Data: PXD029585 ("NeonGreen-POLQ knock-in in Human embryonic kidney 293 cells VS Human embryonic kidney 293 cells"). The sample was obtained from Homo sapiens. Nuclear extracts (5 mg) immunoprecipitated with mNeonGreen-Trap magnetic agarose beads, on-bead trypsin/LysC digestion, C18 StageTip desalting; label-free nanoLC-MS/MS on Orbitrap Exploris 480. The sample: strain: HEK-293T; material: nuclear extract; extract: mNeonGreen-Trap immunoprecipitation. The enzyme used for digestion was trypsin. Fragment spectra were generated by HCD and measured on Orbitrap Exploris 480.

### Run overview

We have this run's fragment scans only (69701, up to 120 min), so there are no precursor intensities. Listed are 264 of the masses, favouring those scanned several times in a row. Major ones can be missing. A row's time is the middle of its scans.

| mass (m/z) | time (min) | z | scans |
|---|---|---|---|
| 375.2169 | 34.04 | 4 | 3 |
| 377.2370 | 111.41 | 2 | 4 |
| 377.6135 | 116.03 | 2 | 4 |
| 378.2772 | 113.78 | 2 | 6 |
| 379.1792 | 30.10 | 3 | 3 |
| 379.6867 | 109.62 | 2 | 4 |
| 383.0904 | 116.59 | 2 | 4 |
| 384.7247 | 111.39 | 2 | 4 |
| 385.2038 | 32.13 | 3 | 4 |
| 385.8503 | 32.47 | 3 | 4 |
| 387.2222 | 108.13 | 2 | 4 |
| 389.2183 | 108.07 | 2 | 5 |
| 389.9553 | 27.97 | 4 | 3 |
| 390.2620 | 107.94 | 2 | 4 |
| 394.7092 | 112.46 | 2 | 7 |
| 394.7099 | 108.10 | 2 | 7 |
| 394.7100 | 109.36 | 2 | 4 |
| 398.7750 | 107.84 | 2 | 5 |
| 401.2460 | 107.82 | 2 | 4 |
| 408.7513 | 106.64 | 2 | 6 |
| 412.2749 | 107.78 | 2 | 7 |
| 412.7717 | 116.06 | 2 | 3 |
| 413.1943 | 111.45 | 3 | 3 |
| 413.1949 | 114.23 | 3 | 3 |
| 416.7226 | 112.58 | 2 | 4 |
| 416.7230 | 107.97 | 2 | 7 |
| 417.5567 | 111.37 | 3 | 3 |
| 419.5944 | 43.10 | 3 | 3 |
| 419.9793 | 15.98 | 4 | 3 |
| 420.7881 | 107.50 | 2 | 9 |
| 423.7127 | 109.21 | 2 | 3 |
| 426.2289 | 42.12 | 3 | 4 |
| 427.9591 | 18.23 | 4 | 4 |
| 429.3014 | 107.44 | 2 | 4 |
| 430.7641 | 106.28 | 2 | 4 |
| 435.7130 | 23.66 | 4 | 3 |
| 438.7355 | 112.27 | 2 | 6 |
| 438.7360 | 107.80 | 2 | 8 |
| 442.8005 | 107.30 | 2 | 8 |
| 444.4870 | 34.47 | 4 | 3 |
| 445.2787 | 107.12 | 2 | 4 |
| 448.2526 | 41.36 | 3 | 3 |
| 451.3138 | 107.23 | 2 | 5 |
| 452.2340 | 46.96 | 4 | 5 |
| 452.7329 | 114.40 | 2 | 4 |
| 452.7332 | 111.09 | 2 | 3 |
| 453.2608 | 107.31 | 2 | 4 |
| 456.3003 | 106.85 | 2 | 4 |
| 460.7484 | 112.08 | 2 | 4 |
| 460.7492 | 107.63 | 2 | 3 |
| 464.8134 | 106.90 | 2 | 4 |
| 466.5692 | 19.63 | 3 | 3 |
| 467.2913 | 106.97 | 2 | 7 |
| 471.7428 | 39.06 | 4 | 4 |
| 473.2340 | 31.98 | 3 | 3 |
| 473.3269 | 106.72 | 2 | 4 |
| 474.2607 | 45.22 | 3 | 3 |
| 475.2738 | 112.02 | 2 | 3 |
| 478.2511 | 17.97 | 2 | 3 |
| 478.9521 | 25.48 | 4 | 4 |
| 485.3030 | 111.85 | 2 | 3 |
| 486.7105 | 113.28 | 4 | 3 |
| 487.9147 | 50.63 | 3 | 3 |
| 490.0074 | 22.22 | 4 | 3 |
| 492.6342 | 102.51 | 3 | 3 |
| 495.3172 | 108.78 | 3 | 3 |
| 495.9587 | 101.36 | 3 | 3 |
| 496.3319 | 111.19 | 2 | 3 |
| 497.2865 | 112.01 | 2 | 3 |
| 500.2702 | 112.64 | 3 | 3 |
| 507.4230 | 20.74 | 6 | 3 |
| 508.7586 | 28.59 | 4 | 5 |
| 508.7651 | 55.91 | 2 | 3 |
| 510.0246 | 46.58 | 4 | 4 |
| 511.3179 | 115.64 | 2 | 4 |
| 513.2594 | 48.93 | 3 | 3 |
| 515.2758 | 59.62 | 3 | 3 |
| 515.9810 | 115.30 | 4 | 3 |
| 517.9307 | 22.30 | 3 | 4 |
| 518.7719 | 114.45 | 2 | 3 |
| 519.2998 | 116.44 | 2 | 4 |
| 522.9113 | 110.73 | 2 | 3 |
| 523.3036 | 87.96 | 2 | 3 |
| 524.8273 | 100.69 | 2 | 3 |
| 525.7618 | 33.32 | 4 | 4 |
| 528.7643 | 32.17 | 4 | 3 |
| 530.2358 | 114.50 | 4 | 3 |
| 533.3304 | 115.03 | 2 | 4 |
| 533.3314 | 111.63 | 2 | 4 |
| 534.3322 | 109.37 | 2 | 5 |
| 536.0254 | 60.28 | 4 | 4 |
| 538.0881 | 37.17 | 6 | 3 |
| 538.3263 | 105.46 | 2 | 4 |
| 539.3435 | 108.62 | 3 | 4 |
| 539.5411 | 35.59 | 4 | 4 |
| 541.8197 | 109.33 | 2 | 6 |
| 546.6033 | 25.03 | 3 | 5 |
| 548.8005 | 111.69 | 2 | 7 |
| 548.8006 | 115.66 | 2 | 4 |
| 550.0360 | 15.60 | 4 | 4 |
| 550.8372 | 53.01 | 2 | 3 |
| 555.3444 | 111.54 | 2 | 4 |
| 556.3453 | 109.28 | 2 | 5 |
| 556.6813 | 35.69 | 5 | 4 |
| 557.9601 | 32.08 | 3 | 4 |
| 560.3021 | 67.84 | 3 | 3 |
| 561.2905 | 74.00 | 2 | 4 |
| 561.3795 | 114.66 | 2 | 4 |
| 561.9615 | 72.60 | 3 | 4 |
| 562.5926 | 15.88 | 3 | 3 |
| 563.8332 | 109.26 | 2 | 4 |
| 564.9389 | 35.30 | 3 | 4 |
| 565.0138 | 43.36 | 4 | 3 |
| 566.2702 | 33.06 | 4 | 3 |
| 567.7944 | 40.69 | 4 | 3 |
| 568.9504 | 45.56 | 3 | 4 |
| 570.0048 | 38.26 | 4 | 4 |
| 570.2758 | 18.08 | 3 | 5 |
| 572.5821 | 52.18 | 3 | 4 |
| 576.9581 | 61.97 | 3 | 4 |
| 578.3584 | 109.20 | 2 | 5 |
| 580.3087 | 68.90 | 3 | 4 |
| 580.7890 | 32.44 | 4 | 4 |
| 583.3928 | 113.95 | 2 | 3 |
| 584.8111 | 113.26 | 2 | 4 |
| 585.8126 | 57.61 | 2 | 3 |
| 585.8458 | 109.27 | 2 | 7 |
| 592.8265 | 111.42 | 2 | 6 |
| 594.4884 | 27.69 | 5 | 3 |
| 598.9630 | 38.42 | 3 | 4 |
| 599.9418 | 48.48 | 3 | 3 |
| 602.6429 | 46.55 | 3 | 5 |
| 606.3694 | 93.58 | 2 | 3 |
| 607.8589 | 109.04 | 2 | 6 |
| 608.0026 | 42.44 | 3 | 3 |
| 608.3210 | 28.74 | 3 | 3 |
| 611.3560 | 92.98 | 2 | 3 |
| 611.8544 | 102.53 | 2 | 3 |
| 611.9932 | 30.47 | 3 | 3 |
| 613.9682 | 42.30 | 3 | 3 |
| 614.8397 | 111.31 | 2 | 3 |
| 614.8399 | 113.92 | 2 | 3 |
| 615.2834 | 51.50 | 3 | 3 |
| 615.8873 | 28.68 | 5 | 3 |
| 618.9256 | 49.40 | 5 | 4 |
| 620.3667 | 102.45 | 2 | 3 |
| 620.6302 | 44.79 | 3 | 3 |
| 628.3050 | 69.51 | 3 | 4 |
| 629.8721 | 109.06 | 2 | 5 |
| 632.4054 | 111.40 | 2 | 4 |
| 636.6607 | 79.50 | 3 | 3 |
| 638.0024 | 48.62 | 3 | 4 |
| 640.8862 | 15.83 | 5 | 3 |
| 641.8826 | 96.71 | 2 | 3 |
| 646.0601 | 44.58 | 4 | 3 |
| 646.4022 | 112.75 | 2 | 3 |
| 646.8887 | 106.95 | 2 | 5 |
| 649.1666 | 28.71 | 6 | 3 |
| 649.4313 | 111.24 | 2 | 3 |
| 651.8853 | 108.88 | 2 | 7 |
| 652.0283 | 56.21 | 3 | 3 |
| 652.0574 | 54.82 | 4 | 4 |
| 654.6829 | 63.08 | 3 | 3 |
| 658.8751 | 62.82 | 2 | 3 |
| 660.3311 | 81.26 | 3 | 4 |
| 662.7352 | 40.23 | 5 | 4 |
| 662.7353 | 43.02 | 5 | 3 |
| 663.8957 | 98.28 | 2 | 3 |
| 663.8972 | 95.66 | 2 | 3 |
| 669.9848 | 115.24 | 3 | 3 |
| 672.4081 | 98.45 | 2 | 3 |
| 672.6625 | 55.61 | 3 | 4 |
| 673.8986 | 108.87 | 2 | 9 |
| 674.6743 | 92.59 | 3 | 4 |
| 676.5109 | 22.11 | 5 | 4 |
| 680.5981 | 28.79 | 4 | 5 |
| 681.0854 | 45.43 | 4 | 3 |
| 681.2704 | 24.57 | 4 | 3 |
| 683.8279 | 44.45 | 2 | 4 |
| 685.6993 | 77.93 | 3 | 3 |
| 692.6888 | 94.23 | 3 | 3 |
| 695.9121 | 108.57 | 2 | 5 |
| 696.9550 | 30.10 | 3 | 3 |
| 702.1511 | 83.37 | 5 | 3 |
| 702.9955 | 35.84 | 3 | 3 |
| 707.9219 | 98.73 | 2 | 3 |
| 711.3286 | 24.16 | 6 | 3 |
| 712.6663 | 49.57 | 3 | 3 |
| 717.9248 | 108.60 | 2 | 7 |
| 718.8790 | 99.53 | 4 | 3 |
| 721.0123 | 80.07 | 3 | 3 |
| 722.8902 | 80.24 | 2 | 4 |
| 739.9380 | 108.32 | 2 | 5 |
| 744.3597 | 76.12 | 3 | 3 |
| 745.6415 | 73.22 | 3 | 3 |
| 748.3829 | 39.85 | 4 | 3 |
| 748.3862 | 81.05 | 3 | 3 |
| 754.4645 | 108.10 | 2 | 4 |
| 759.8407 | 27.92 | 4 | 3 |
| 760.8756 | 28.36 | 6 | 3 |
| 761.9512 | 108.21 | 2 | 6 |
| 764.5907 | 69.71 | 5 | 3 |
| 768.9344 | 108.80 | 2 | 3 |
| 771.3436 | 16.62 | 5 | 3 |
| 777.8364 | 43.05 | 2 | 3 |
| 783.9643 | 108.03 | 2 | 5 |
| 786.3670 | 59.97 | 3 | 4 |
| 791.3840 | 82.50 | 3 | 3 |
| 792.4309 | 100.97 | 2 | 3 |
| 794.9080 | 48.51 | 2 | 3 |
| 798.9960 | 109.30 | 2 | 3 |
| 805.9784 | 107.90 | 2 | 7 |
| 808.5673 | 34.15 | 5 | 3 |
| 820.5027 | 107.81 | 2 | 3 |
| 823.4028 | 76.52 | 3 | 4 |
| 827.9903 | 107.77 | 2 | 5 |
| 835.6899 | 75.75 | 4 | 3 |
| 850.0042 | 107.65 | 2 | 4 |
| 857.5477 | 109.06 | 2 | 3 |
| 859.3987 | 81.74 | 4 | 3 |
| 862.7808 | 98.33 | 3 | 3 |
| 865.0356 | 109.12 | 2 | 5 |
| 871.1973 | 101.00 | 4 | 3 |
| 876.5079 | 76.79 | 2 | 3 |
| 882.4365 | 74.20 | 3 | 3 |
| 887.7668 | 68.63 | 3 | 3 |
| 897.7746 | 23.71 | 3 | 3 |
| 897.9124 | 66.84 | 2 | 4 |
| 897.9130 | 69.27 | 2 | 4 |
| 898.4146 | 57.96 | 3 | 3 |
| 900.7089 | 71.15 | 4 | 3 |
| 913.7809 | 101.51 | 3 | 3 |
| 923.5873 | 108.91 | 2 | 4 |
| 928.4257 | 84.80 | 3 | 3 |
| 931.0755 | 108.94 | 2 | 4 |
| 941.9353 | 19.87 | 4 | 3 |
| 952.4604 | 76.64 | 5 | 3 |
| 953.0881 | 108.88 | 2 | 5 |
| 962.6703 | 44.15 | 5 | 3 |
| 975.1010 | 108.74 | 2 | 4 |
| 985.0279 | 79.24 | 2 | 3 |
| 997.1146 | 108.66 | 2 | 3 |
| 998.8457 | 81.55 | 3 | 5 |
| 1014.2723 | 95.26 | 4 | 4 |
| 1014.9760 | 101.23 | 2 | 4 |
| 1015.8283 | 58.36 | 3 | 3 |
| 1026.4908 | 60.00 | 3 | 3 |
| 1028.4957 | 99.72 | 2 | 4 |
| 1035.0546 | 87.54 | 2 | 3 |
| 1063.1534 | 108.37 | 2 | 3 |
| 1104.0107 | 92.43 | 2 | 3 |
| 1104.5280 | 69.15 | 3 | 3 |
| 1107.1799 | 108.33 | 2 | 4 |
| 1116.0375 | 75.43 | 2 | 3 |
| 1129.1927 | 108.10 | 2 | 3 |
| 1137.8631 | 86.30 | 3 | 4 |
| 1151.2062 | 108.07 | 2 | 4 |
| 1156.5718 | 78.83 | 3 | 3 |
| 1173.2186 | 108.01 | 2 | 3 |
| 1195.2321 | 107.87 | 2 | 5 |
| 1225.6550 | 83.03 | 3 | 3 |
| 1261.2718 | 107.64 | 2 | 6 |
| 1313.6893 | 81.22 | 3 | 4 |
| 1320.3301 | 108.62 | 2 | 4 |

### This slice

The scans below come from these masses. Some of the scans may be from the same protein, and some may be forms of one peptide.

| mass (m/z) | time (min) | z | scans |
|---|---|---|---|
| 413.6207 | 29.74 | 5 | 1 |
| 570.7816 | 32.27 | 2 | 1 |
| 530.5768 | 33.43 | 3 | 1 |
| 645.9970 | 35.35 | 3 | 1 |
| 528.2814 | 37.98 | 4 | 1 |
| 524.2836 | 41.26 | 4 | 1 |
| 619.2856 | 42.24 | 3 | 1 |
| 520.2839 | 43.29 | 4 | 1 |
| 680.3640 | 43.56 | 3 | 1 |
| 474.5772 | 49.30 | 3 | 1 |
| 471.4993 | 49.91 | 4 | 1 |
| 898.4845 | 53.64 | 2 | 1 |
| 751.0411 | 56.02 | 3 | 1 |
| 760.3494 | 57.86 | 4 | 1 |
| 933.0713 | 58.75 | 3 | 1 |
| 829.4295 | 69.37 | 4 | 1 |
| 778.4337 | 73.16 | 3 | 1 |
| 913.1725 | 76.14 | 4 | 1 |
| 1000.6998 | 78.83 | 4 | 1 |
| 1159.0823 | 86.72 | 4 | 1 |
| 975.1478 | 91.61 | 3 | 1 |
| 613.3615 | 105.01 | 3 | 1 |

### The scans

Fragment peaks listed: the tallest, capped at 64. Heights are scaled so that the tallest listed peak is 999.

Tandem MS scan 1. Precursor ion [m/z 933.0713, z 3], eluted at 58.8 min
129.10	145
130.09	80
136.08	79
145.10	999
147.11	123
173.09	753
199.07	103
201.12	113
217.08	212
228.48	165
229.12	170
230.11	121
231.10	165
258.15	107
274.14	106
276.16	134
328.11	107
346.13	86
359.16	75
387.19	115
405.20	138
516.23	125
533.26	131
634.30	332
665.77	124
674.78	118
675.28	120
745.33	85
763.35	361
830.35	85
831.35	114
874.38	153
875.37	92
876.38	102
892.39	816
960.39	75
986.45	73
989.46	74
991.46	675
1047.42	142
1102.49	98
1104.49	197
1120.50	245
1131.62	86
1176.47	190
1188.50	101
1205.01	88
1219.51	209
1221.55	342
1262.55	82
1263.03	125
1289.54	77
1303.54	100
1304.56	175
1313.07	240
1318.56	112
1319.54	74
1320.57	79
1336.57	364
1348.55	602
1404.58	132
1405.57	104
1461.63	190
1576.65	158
Ions assigned:
129.10 → y1-H2O
130.09 → y1-NH3
145.10 → a2
147.11 → y1
173.09 → b2
199.07 → int(TD-H2O)
201.12 → int(ID-CO)
217.08 → int(TD)
229.12 → int(ID)
230.11 → int(TQ)
231.10 → int(TE)
258.15 → y2-H2O
274.14 → b3
276.16 → y2
328.11 → int(DTE-H2O)
346.13 → int(DTE)
359.16 → int(ETQ)
405.20 → y3
516.23 → y4-NH3
533.26 → y4
634.30 → y5
665.77 → b12-H2O++
674.78 → b12++
675.28 → b12++ isotope
745.33 → y6-H2O
763.35 → y6
830.35 → b15-H2O++
874.38 → y7-H2O
875.37 → y7-NH3
876.38 → b8
892.39 → y7
989.46 → b9
991.46 → y8
1102.49 → y9-H2O
1104.49 → b10
1120.50 → y9
1188.50 → b21-NH3++
1219.51 → b11
1221.55 → y10
1304.56 → y22-NH3++
1313.07 → y22++
1318.56 → y11-H2O
1319.54 → y11-NH3
1336.57 → y11
1348.55 → b12
1461.63 → b13
1576.65 → b14
Putative peptide: TATDSDERIDDEIDTEVEETQEEK
How sure: almost certain, 99%

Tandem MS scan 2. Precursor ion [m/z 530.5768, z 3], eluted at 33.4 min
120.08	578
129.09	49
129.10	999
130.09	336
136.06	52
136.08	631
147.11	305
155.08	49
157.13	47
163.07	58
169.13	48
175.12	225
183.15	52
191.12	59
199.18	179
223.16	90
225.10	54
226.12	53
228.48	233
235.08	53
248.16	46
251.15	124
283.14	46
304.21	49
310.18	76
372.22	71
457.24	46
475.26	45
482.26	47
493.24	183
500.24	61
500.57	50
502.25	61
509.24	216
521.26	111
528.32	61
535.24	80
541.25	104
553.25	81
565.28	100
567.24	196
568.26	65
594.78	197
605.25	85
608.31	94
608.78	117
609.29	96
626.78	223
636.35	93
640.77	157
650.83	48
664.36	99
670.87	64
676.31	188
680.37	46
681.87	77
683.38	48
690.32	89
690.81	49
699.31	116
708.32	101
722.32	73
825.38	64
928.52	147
Ions assigned:
120.08 → imm F
129.10 → y1-H2O
130.09 → y1-NH3
136.08 → imm Y
147.11 → y1
310.18 → y2
457.24 → y3
493.24 → y7++
509.24 → precursor-CH4SO+++
541.25 → b4-CH4SO
567.24 → b8++
605.25 → b4
640.77 → b9++
722.32 → b10++
Putative peptide: M(ox)WRDDREQFYK
How sure: highly likely, 90%

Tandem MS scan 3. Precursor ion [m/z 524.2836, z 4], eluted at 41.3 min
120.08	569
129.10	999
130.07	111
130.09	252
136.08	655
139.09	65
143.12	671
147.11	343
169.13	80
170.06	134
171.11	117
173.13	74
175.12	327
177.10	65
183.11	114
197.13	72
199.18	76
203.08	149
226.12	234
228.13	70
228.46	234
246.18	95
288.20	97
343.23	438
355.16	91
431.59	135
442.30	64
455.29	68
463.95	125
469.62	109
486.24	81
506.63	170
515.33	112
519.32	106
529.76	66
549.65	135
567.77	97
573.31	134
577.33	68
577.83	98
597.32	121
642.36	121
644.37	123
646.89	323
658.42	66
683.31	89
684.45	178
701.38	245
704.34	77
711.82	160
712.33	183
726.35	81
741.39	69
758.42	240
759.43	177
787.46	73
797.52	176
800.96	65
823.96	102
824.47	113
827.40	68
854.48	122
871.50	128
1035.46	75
Ions assigned:
129.10 → y1-H2O
130.09 → y1-NH3
136.08 → imm Y
147.11 → y1
246.18 → y2
343.23 → y3
442.30 → y4
684.45 → y6
797.52 → y7
800.96 → y15++
1035.46 → b10
Putative peptide: MM(ox)SKPQTSGAYVLNKVPVK
How sure: about even, 55%
Could also be: M(ox)MSKPQTSGAYVLNKVPVK, less likely, 35%
The doubt is over which residue is modified.

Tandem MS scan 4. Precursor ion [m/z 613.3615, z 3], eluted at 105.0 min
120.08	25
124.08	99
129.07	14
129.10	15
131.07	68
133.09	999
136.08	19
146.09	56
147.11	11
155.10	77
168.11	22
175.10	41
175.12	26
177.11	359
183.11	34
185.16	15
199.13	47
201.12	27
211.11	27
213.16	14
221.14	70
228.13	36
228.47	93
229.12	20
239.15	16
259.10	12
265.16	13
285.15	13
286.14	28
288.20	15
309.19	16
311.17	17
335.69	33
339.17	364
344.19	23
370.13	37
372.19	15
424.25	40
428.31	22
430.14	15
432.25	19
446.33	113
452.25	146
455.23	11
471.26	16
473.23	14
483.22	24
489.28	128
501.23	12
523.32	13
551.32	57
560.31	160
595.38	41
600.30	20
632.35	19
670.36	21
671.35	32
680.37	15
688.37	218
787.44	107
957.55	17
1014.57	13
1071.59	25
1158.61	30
Ions assigned: none
Putative peptide: none found

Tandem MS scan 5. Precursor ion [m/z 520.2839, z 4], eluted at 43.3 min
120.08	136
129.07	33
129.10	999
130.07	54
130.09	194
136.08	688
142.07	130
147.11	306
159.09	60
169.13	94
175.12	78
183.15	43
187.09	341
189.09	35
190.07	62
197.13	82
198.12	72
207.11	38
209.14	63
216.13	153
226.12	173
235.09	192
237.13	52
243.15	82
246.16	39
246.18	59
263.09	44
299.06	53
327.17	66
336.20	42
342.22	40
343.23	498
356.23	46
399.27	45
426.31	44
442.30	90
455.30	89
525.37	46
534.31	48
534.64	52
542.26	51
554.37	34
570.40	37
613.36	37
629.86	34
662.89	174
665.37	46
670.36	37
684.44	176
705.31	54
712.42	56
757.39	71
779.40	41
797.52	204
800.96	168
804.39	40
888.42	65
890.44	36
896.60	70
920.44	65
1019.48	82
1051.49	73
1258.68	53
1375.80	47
Ions assigned:
129.07 → int(GA)
129.10 → y1-H2O
130.09 → y1-NH3
136.08 → imm Y
147.11 → y1
169.13 → int(VP-CO)
189.09 → int(TS)
197.13 → int(VP)
198.12 → int(PQ-CO)
216.13 → int(SK)
226.12 → int(PQ)
235.09 → a2
243.15 → int(NK)
246.18 → y2
263.09 → b2
327.17 → int(PQT)
342.22 → int(NKV)
343.23 → y3
356.23 → int(LNK)
399.27 → y7++
442.30 → y4
455.30 → int(VLNK)
534.31 → y15+++
534.64 → y15+++ isotope
542.26 → int(PQTSGA)
570.40 → y5
684.44 → y6
797.52 → y7
800.96 → y15++
896.60 → y8
1019.48 → b10
1375.80 → y13
Putative peptide: MMSKPQTSGAYVLNKVPVK
How sure: almost certain, 99%

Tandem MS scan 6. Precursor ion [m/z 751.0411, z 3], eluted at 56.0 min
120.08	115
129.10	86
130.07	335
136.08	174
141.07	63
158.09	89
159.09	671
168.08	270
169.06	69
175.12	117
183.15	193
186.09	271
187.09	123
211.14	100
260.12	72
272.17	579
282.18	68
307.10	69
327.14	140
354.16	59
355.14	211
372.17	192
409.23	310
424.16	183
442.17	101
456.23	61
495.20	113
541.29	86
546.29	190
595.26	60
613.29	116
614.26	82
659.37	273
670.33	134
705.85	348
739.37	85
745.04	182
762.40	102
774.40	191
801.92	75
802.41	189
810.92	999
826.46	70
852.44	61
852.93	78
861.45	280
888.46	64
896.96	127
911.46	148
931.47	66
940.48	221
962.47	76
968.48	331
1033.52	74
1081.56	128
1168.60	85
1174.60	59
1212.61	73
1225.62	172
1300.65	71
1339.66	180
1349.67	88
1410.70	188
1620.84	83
Ions assigned:
129.10 → y1-H2O
670.33 → y11++
705.85 → y12++
762.40 → y13++
1339.66 → y11
1410.70 → y12
Putative peptide: GCSGLTAHLAIHTEKKSHECK at M+1
How sure: less likely, 35%
Could also be: another sequence or form, more likely than not, 65%

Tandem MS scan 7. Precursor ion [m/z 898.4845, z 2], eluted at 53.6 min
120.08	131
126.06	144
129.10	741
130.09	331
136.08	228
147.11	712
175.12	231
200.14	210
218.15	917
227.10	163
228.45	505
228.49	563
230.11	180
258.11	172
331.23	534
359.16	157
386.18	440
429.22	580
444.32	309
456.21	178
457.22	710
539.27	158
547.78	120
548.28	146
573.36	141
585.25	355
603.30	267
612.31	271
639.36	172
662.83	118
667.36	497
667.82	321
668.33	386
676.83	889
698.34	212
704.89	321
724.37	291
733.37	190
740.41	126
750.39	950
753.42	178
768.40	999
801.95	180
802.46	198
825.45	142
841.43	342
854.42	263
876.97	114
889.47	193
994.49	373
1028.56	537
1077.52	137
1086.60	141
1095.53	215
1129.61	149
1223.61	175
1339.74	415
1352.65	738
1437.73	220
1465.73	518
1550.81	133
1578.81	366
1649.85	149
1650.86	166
Ions assigned: none
Putative peptide: no peptide assigned

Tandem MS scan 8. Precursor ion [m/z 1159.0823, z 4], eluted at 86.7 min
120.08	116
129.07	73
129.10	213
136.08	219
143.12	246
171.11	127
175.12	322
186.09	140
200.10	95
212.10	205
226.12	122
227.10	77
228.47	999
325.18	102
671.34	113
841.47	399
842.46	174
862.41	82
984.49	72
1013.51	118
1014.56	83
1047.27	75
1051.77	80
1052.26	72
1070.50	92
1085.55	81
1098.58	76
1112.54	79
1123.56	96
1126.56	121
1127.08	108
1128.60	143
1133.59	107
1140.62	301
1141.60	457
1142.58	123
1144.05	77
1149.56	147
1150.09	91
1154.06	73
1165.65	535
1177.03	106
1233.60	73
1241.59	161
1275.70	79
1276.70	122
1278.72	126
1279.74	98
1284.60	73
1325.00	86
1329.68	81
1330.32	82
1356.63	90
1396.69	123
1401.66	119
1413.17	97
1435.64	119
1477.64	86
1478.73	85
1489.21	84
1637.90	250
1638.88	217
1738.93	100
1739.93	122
Ions assigned: none
Putative peptide: no peptide assigned

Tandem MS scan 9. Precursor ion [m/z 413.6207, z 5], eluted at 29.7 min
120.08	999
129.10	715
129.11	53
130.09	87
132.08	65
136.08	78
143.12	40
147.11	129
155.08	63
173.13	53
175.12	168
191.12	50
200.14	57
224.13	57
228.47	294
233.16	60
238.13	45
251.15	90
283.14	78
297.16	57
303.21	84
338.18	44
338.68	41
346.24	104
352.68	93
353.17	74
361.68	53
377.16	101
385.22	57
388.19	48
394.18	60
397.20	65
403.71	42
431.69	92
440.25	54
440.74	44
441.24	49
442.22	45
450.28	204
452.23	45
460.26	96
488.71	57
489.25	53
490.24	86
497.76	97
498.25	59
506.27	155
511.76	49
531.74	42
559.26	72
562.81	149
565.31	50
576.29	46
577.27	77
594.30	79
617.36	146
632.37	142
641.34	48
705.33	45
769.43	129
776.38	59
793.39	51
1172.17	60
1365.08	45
Ions assigned:
120.08 → imm F
129.10 → y1-H2O
129.11 → imm R
130.09 → y1-NH3
147.11 → y1
251.15 → int(HL)
303.21 → y2
338.18 → int(HLS)
352.68 → b6-H2O++
353.17 → b6-NH3++
361.68 → b6++
377.16 → b3-NH3
385.22 → y6++
388.19 → b7-H2O++
394.18 → b3
397.20 → b7++
440.25 → y7-H2O++
440.74 → y7-NH3++
441.24 → y7-NH3++ isotope
460.26 → int(QAFI)
489.25 → b4-H2O
490.24 → b4-NH3
497.76 → y8-NH3++
506.27 → y8++
562.81 → y9++
576.29 → b5-H2O
577.27 → b5-NH3
594.30 → b5
632.37 → y5
705.33 → b6-NH3
769.43 → y6
776.38 → b7-NH3
793.39 → b7
Putative peptide: QQHLSQAFINQHTVERK
How sure: almost certain, 99%

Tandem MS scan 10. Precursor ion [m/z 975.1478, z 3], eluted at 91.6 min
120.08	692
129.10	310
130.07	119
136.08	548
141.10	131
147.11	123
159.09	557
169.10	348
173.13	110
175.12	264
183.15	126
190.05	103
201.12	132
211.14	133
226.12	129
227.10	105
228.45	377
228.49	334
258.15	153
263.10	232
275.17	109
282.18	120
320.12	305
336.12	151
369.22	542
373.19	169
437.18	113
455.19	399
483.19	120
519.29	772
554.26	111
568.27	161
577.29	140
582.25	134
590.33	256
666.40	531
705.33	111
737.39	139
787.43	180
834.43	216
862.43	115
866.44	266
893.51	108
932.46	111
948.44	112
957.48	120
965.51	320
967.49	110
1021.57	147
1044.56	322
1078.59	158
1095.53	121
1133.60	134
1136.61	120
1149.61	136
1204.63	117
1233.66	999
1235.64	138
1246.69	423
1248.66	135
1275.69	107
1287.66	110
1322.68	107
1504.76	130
Ions assigned:
120.08 → imm F
129.10 → y1-H2O
136.08 → imm Y
147.11 → y1
258.15 → y2-NH3
263.10 → b2
275.17 → y2
282.18 → int(PAI)
320.12 → b3
336.12 → int(DGY)
373.19 → int(PFQ)
455.19 → a4
483.19 → b4
519.29 → y4
554.26 → a5
582.25 → b5
590.33 → y5
737.39 → y6
862.43 → y15++
866.44 → y7
965.51 → y8
1078.59 → y9
1246.69 → y11
Putative peptide: FDGYVFLDNKGQEYPAIVEFAPFQK at M+1
How sure: about even, 50%
Could also be: FDGYVFLDN(deam)KGQEYPAIVEFAPFQK, less likely, 30%; FDGYVFLDNKGQ(deam)EYPAIVEFAPFQK, less likely, 5%

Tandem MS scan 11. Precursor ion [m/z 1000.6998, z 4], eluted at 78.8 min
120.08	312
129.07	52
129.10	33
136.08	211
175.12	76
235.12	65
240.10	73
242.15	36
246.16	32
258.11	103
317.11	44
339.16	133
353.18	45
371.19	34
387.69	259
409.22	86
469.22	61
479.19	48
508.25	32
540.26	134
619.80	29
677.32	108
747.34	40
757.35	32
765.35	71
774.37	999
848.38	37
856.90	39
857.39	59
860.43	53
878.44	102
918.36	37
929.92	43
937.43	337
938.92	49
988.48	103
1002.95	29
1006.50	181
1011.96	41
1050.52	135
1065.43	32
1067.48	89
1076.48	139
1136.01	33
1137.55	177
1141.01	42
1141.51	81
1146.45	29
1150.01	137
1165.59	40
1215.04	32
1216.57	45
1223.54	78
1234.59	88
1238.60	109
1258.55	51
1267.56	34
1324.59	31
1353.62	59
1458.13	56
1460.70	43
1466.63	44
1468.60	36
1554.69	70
Ions assigned:
120.08 → imm F
136.08 → imm Y
175.12 → y1
235.12 → int(PH)
240.10 → b2-H2O
242.15 → int(QL)
246.16 → y2
258.11 → b2
317.11 → int(SND)
339.16 → y5++
353.18 → b3-H2O
371.19 → b3
387.69 → y6++
409.22 → y3
469.22 → y7++
479.19 → int(PEHD)
508.25 → int(LQEH)
540.26 → y4
619.80 → y10++
677.32 → y5
747.34 → b6-H2O
757.35 → y6-NH3
765.35 → b6
774.37 → y6
848.38 → b14-NH3++
856.90 → b14++
860.43 → b7-H2O
878.44 → b7
937.43 → y7
988.48 → b8-H2O
1002.95 → b16-H2O++
1006.50 → b8
1011.96 → b16++
1050.52 → y8
1067.48 → b17-H2O++
1076.48 → b17++
1137.55 → y9
1141.01 → b18-H2O++
1141.51 → b18-NH3++
1150.01 → b18++
1215.04 → b19-NH3++
1216.57 → b10-H2O
1223.54 → b19++
1234.59 → b10
1238.60 → y10
1258.55 → b20-NH3++
1353.62 → y11
1460.70 → b12
1466.63 → b24-H2O++
1554.69 → y13
Putative peptide: EQLQEHLQPMPEHDYFEFFSNDTSLYPHMYAR
How sure: almost certain, 99%

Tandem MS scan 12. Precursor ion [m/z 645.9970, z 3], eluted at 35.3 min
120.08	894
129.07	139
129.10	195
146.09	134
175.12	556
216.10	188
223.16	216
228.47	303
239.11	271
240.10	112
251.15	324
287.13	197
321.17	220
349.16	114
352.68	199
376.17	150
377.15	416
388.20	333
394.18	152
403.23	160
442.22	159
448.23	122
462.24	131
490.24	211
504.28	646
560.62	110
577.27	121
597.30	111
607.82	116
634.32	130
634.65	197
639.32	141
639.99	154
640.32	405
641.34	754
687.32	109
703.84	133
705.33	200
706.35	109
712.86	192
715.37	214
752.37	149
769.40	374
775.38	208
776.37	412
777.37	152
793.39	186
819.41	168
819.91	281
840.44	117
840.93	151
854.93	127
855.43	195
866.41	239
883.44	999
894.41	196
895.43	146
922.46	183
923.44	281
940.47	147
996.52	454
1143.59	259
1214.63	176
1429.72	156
Against scan 9, the neutral mass is about 128.10 Da lighter. Recurring here: scan 9's b3 and b7. Shifted by that mass, divided by the ion's charge: scan 9's y2 to 175.12 (y1 here), y5 to 504.28 (y4 here), y6 to 641.34 (y5 here), y6++ to 321.17 (y5++ here), y8++ to 442.22 (y7++ here).
Ions assigned:
120.08 → imm F
175.12 → y1
216.10 → int(SQ)
223.16 → int(HL-CO)
239.11 → b2-H2O
240.10 → b2-NH3
251.15 → int(HL)
287.13 → y2-NH3
321.17 → y5++
352.68 → b6-H2O++
376.17 → b3-H2O
377.15 → b3-NH3
388.20 → b7-H2O++
394.18 → b3
403.23 → y3
442.22 → y7++
490.24 → b4-NH3
504.28 → y4
577.27 → b5-NH3
607.82 → y10++
639.32 → b11-H2O++
639.99 → precursor-H2O+++
640.32 → precursor-NH3+++
641.34 → y5
705.33 → b6-NH3
706.35 → y12-H2O++
715.37 → y12++
752.37 → y6-NH3
769.40 → y6
775.38 → b7-H2O
776.37 → b7-NH3
793.39 → b7
840.44 → y14++
840.93 → y14++ isotope
866.41 → y7-NH3
883.44 → y7
922.46 → b8-H2O
923.44 → b8-NH3
940.47 → b8
996.52 → y8
1143.59 → y9
1214.63 → y10
1429.72 → y12
Putative peptide: QQHLSQAFINQHTVER
How sure: almost certain, 99%

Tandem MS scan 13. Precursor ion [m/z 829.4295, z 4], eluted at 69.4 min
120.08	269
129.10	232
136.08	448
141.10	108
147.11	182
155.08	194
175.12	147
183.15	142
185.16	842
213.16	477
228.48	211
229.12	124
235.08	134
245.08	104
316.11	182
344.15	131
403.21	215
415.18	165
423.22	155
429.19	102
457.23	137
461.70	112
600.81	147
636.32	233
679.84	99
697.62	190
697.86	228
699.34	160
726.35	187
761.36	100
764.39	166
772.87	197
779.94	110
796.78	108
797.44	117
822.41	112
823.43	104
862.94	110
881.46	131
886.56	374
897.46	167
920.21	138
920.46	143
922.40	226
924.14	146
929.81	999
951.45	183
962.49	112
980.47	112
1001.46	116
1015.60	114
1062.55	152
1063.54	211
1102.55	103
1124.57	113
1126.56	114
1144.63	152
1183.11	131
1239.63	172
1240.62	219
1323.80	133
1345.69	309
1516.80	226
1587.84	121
Ions assigned:
129.10 → y1-H2O
136.08 → imm Y
147.11 → y1
185.16 → a2
213.16 → b2
229.12 → int(VE)
245.08 → int(ED)
316.11 → int(EDA)
344.15 → int(VED)
415.18 → int(VEDA)
423.22 → int(PPID)
457.23 → b4
862.94 → y15++
897.46 → y24+++
929.81 → y25+++
962.49 → y17++
1015.60 → y8
1062.55 → y19++
1126.56 → y20++
1144.63 → y9
1183.11 → y21++
1240.62 → y22++
1345.69 → y24++
1516.80 → y13
1587.84 → y14
Putative peptide: IVEDAPPIDLQAEAQHASGEVEEPPRYLLK
How sure: almost certain, 99%

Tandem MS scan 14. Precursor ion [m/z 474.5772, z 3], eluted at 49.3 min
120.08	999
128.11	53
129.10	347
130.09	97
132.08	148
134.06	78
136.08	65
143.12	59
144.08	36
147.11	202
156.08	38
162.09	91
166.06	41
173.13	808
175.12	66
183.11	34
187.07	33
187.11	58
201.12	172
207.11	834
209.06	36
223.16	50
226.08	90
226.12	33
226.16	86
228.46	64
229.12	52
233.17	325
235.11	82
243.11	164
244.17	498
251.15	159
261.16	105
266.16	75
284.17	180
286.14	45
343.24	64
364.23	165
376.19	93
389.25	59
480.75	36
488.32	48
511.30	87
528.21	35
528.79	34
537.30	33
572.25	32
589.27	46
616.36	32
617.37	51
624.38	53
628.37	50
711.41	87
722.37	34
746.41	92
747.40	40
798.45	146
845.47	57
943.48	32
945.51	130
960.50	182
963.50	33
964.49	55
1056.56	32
Ions assigned:
120.08 → imm F
129.10 → y1-H2O
130.09 → y1-NH3
147.11 → y1
207.11 → a2
235.11 → b2
266.16 → y2-H2O
284.17 → y2
511.30 → y4
537.30 → y9++
624.38 → y5
711.41 → y6
798.45 → y7
945.51 → y8
1056.56 → y9-NH3
Putative peptide: SFNQFSSLNIHK
How sure: almost certain, 99%
Probably co-isolated: ILHLQGEGDIVPK (3+), giving y2 244.17, y3 343.24, b3 364.23, y6 628.37, b9 963.50

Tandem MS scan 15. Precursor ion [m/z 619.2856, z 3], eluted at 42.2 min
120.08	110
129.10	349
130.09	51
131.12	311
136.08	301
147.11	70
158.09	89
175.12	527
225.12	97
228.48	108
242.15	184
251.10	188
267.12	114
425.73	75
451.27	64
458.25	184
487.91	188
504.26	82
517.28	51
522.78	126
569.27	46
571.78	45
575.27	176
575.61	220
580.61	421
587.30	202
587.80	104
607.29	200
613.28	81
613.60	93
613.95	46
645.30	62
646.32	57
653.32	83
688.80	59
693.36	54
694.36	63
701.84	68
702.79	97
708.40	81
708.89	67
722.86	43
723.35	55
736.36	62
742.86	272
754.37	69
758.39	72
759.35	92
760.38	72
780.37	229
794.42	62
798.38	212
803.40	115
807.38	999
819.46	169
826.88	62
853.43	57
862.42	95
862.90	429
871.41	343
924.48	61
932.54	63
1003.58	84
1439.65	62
Ions assigned:
136.08 → imm Y
158.09 → y1-NH3
175.12 → y1
251.10 → a2
425.73 → y6++
451.27 → y3
487.91 → y10+++
571.78 → y8++
580.61 → y12+++
613.28 → precursor-NH3+++
653.32 → y9++
694.36 → y5
702.79 → b10++
722.86 → y10-NH3++
780.37 → y11-NH3++
Putative peptide: DYDRYYERNELYR at M+1
How sure: almost certain, 99%

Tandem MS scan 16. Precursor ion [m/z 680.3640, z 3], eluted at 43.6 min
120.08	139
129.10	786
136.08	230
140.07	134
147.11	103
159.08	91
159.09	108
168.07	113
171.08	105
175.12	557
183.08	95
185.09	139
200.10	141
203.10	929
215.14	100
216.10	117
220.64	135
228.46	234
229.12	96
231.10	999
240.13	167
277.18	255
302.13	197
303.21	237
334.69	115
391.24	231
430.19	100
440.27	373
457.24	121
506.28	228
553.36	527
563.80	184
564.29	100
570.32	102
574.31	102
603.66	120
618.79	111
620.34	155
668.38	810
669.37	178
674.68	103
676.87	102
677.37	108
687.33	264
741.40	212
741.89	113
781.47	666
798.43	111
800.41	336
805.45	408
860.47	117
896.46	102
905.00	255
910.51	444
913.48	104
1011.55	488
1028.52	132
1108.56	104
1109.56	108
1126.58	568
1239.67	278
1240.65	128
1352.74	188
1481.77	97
Ions assigned:
175.12 → y1
200.10 → int(AQ)
203.10 → a2
220.64 → y3++
229.12 → int(LD)
231.10 → b2
277.18 → y4++
302.13 → b3
303.21 → y2
334.69 → y5++
391.24 → y6++
430.19 → b4
440.27 → y3
506.28 → y8++
553.36 → y4
563.80 → y9++
603.66 → y15+++
620.34 → y10++
668.38 → y5
674.68 → precursor-NH3+++
676.87 → y11++
677.37 → y11++ isotope
687.33 → b6
741.40 → y12++
781.47 → y6
800.41 → b7
805.45 → y13++
860.47 → y14-H2O++
905.00 → y15++
910.51 → y7
1011.55 → y8
1028.52 → b9
1108.56 → y9-H2O
1109.56 → y9-NH3
1126.58 → y9
1239.67 → y10
1352.74 → y11
1481.77 → y12
Putative peptide: TEAQKELLDTELDLHKR
How sure: almost certain, 99%

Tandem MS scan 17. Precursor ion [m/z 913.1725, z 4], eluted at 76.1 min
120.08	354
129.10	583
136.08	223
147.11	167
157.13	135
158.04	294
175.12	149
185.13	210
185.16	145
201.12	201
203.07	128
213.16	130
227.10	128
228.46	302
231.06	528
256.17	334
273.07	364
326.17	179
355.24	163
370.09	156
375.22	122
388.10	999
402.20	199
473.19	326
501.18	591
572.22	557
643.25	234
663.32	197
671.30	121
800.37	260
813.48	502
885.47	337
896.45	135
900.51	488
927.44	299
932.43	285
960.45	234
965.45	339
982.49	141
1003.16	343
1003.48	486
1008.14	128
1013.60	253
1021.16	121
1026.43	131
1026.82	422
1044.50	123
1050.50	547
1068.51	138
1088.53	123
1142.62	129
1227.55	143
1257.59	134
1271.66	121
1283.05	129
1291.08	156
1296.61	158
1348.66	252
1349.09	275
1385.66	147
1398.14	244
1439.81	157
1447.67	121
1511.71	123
Ions assigned: none
Putative peptide: unassigned

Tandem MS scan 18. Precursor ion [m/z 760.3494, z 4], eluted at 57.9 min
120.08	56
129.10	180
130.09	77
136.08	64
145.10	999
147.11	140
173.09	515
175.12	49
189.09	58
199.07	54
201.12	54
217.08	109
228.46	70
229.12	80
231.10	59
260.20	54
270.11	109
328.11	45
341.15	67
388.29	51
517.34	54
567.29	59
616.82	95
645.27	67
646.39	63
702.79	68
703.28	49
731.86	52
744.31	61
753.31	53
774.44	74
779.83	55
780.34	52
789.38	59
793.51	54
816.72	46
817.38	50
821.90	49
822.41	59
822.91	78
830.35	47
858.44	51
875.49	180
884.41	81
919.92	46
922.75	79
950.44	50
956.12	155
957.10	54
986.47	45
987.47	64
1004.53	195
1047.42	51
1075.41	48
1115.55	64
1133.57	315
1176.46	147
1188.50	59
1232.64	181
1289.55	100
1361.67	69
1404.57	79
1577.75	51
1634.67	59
Compared with scan 1, the neutral mass is about 241.18 Da heavier. Shared peaks include that scan's b2 and y1. Moved by the same mass: scan 1's y2 to 517.34 (y4 here), y4 to 774.44 (y6 here), y5 to 875.49 (y7 here), y6 to 1004.53 (y8 here), y7 to 1133.57 (y9 here).
Ions assigned:
129.10 → y1-H2O
130.09 → y1-NH3
145.10 → a2
147.11 → y1
173.09 → b2
189.09 → int(TD-CO)
199.07 → int(TD-H2O)
201.12 → int(ID-CO)
217.08 → int(TD)
229.12 → int(ID)
231.10 → int(TE)
260.20 → y2
388.29 → y3
517.34 → y4
567.29 → y9++
616.82 → y10++
731.86 → y12++
774.44 → y6
779.83 → b14-H2O++
789.38 → y13++
816.72 → y20+++
830.35 → b15-H2O++
875.49 → y7
956.12 → y24+++
1004.53 → y8
1115.55 → y9-H2O
1133.57 → y9
1188.50 → b21-NH3++
1232.64 → y10
1361.67 → y11
1577.75 → y13
Putative peptide: TATDSDERIDDEIDTEVEETQEEKIK
How sure: almost certain, 99%

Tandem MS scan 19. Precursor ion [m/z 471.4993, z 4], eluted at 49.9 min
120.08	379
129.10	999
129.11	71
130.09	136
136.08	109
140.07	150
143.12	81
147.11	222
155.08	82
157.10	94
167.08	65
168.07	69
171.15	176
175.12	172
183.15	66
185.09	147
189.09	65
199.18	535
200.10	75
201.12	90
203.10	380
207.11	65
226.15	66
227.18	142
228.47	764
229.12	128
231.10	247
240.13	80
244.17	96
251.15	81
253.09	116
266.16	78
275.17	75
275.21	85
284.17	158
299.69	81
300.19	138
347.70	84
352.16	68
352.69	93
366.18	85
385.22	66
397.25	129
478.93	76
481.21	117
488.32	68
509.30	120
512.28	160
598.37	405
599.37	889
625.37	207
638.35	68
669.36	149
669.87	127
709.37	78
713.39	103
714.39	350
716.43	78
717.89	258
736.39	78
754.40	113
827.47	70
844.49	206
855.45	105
Against scan 16, the neutral mass is about 156.10 Da lighter. Shared peaks include that scan's b2. Shifted by that mass: scan 16's y2 to 147.11 (y1 here), y3 to 284.17 (y2 here), y4 to 397.25 (y3 here), y5 to 512.28 (y4 here), y6 to 625.37 (y5 here).
Ions assigned:
129.10 → y1-H2O
130.09 → y1-NH3
147.11 → y1
203.10 → a2
231.10 → b2
266.16 → y2-H2O
284.17 → y2
397.25 → y3
512.28 → y4
625.37 → y5
736.39 → y6-H2O
754.40 → y6
855.45 → y7
Putative peptide: TEAQKELLDTELDLHK
How sure: almost certain, 99%

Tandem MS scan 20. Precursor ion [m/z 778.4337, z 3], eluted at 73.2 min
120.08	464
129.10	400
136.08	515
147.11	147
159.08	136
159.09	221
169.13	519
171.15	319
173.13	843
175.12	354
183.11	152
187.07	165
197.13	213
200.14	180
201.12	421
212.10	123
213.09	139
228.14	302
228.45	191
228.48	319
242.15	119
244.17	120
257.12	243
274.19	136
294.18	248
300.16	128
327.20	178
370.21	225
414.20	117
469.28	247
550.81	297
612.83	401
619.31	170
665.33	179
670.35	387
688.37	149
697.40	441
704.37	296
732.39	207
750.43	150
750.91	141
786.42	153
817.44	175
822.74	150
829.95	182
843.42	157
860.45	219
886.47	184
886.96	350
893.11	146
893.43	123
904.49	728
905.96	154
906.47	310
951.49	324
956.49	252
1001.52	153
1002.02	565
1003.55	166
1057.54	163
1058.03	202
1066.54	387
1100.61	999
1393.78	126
Ions assigned:
175.12 → y1
257.12 → b3
294.18 → int(PPV)
327.20 → int(NIV)
370.21 → b4
469.28 → b5
550.81 → y10++
697.40 → y13++
704.37 → y6
886.47 → y8-H2O
904.49 → y8
1003.55 → y9
1100.61 → y10
1393.78 → y13
Putative peptide: AANIVIQTEPPVPVSINSNITR
How sure: highly likely, 90%

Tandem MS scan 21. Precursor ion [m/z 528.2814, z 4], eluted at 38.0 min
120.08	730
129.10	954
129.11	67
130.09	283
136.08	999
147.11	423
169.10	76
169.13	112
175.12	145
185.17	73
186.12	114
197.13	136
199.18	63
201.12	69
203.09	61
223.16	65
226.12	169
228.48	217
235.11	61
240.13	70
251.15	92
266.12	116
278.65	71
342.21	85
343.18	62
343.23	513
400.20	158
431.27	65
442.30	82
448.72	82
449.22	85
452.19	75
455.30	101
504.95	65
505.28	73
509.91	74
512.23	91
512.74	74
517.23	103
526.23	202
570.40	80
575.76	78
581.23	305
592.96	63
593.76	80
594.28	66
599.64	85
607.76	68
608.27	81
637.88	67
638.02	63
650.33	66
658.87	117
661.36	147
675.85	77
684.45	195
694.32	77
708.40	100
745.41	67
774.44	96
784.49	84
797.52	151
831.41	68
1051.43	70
Relative to scan 5, the neutral mass is about 31.99 Da heavier. Shared peaks include scan 5's y1, y3, y4, y5, y6 and y7.
Ions assigned:
129.10 → y1-H2O
130.09 → y1-NH3
136.08 → imm Y
147.11 → y1
342.21 → int(NKV)
343.23 → y3
442.30 → y4
455.30 → int(VLNK)
517.23 → b10-H2O++
526.23 → b10++
570.40 → y5
607.76 → b11++
608.27 → b11++ isotope
637.88 → y12++
684.45 → y6
797.52 → y7
Putative peptide: M(ox)M(ox)SKPQTSGAYVLNKVPVK
How sure: almost certain, 99%

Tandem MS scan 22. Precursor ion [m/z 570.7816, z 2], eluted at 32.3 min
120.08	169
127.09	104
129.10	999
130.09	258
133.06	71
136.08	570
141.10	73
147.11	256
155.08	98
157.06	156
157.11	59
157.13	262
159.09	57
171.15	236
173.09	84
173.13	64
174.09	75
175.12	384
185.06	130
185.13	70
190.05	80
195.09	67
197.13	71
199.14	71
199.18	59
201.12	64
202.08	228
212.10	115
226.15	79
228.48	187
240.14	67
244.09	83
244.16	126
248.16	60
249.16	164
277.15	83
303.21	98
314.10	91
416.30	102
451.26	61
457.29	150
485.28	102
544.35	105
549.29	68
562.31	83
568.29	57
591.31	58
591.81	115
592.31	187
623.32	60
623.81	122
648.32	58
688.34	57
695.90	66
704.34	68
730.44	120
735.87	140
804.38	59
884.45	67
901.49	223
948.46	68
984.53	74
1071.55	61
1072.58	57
Ions assigned: none
Putative peptide: no confident match

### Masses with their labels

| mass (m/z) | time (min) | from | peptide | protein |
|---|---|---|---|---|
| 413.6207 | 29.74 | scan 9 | QQHLSQAFINQHTVERK | ZC3H8 |
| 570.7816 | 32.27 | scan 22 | unlabelled | - |
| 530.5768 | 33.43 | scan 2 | M(ox)WRDDREQFYK | UBE2G2 |
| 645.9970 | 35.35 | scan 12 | QQHLSQAFINQHTVER | ZC3H8 |
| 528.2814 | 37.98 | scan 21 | M(ox)M(ox)SKPQTSGAYVLNKVPVK | RBM27 |
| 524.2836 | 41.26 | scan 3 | MM(ox)SKPQTSGAYVLNKVPVK (site uncertain) | RBM27 |
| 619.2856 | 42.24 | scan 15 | DYDRYYERNELYR at M+1 | RBM27 |
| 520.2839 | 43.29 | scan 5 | MMSKPQTSGAYVLNKVPVK | RBM27 |
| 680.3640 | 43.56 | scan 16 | TEAQKELLDTELDLHKR | RBM27 |
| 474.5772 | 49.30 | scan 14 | SFNQFSSLNIHK | ZNF107 |
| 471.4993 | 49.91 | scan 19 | TEAQKELLDTELDLHK | RBM27 |
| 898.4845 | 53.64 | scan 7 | unlabelled | - |
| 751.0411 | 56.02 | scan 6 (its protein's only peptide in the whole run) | GCSGLTAHLAIHTEKKSHECK at M+1 (only a guess) | ZNF528, if the peptide is right (rests on one peptide) |
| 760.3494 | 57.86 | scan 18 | TATDSDERIDDEIDTEVEETQEEKIK | ZC3H8 |
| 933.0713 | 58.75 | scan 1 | TATDSDERIDDEIDTEVEETQEEK | ZC3H8 |
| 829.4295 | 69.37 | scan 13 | IVEDAPPIDLQAEAQHASGEVEEPPRYLLK | POLR2B |
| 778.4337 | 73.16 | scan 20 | AANIVIQTEPPVPVSINSNITR | RBM27 |
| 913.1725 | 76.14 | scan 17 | unlabelled | - |
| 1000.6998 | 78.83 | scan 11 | EQLQEHLQPMPEHDYFEFFSNDTSLYPHMYAR | UPF3B |
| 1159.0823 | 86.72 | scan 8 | unlabelled | - |
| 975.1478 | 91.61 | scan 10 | FDGYVFLDNKGQEYPAIVEFAPFQK at M+1 (modification uncertain) | UPF3B |
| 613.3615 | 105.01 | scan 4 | unlabelled | - |

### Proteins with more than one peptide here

- Scans 1, 9, 12 and 18: 4 peptides of Zinc finger CCCH domain-containing protein 8 (ZC3H8, Q8N5P1). These scans cover residues 18-43 and 176-192 of its 291 residues.
- Scans 3, 5, 15, 16, 19, 20 and 21: 5 peptides of RNA-binding protein 27 (RBM27, Q9P2N5). These scans cover residues 145-157, 532-553, 731-749 and 896-912 of its 1060 residues.
- Scans 10 and 11: 2 peptides of Regulator of nonsense transcripts 3B (UPF3B, Q9BZI7). These scans cover residues 65-96 and 114-138 of its 483 residues.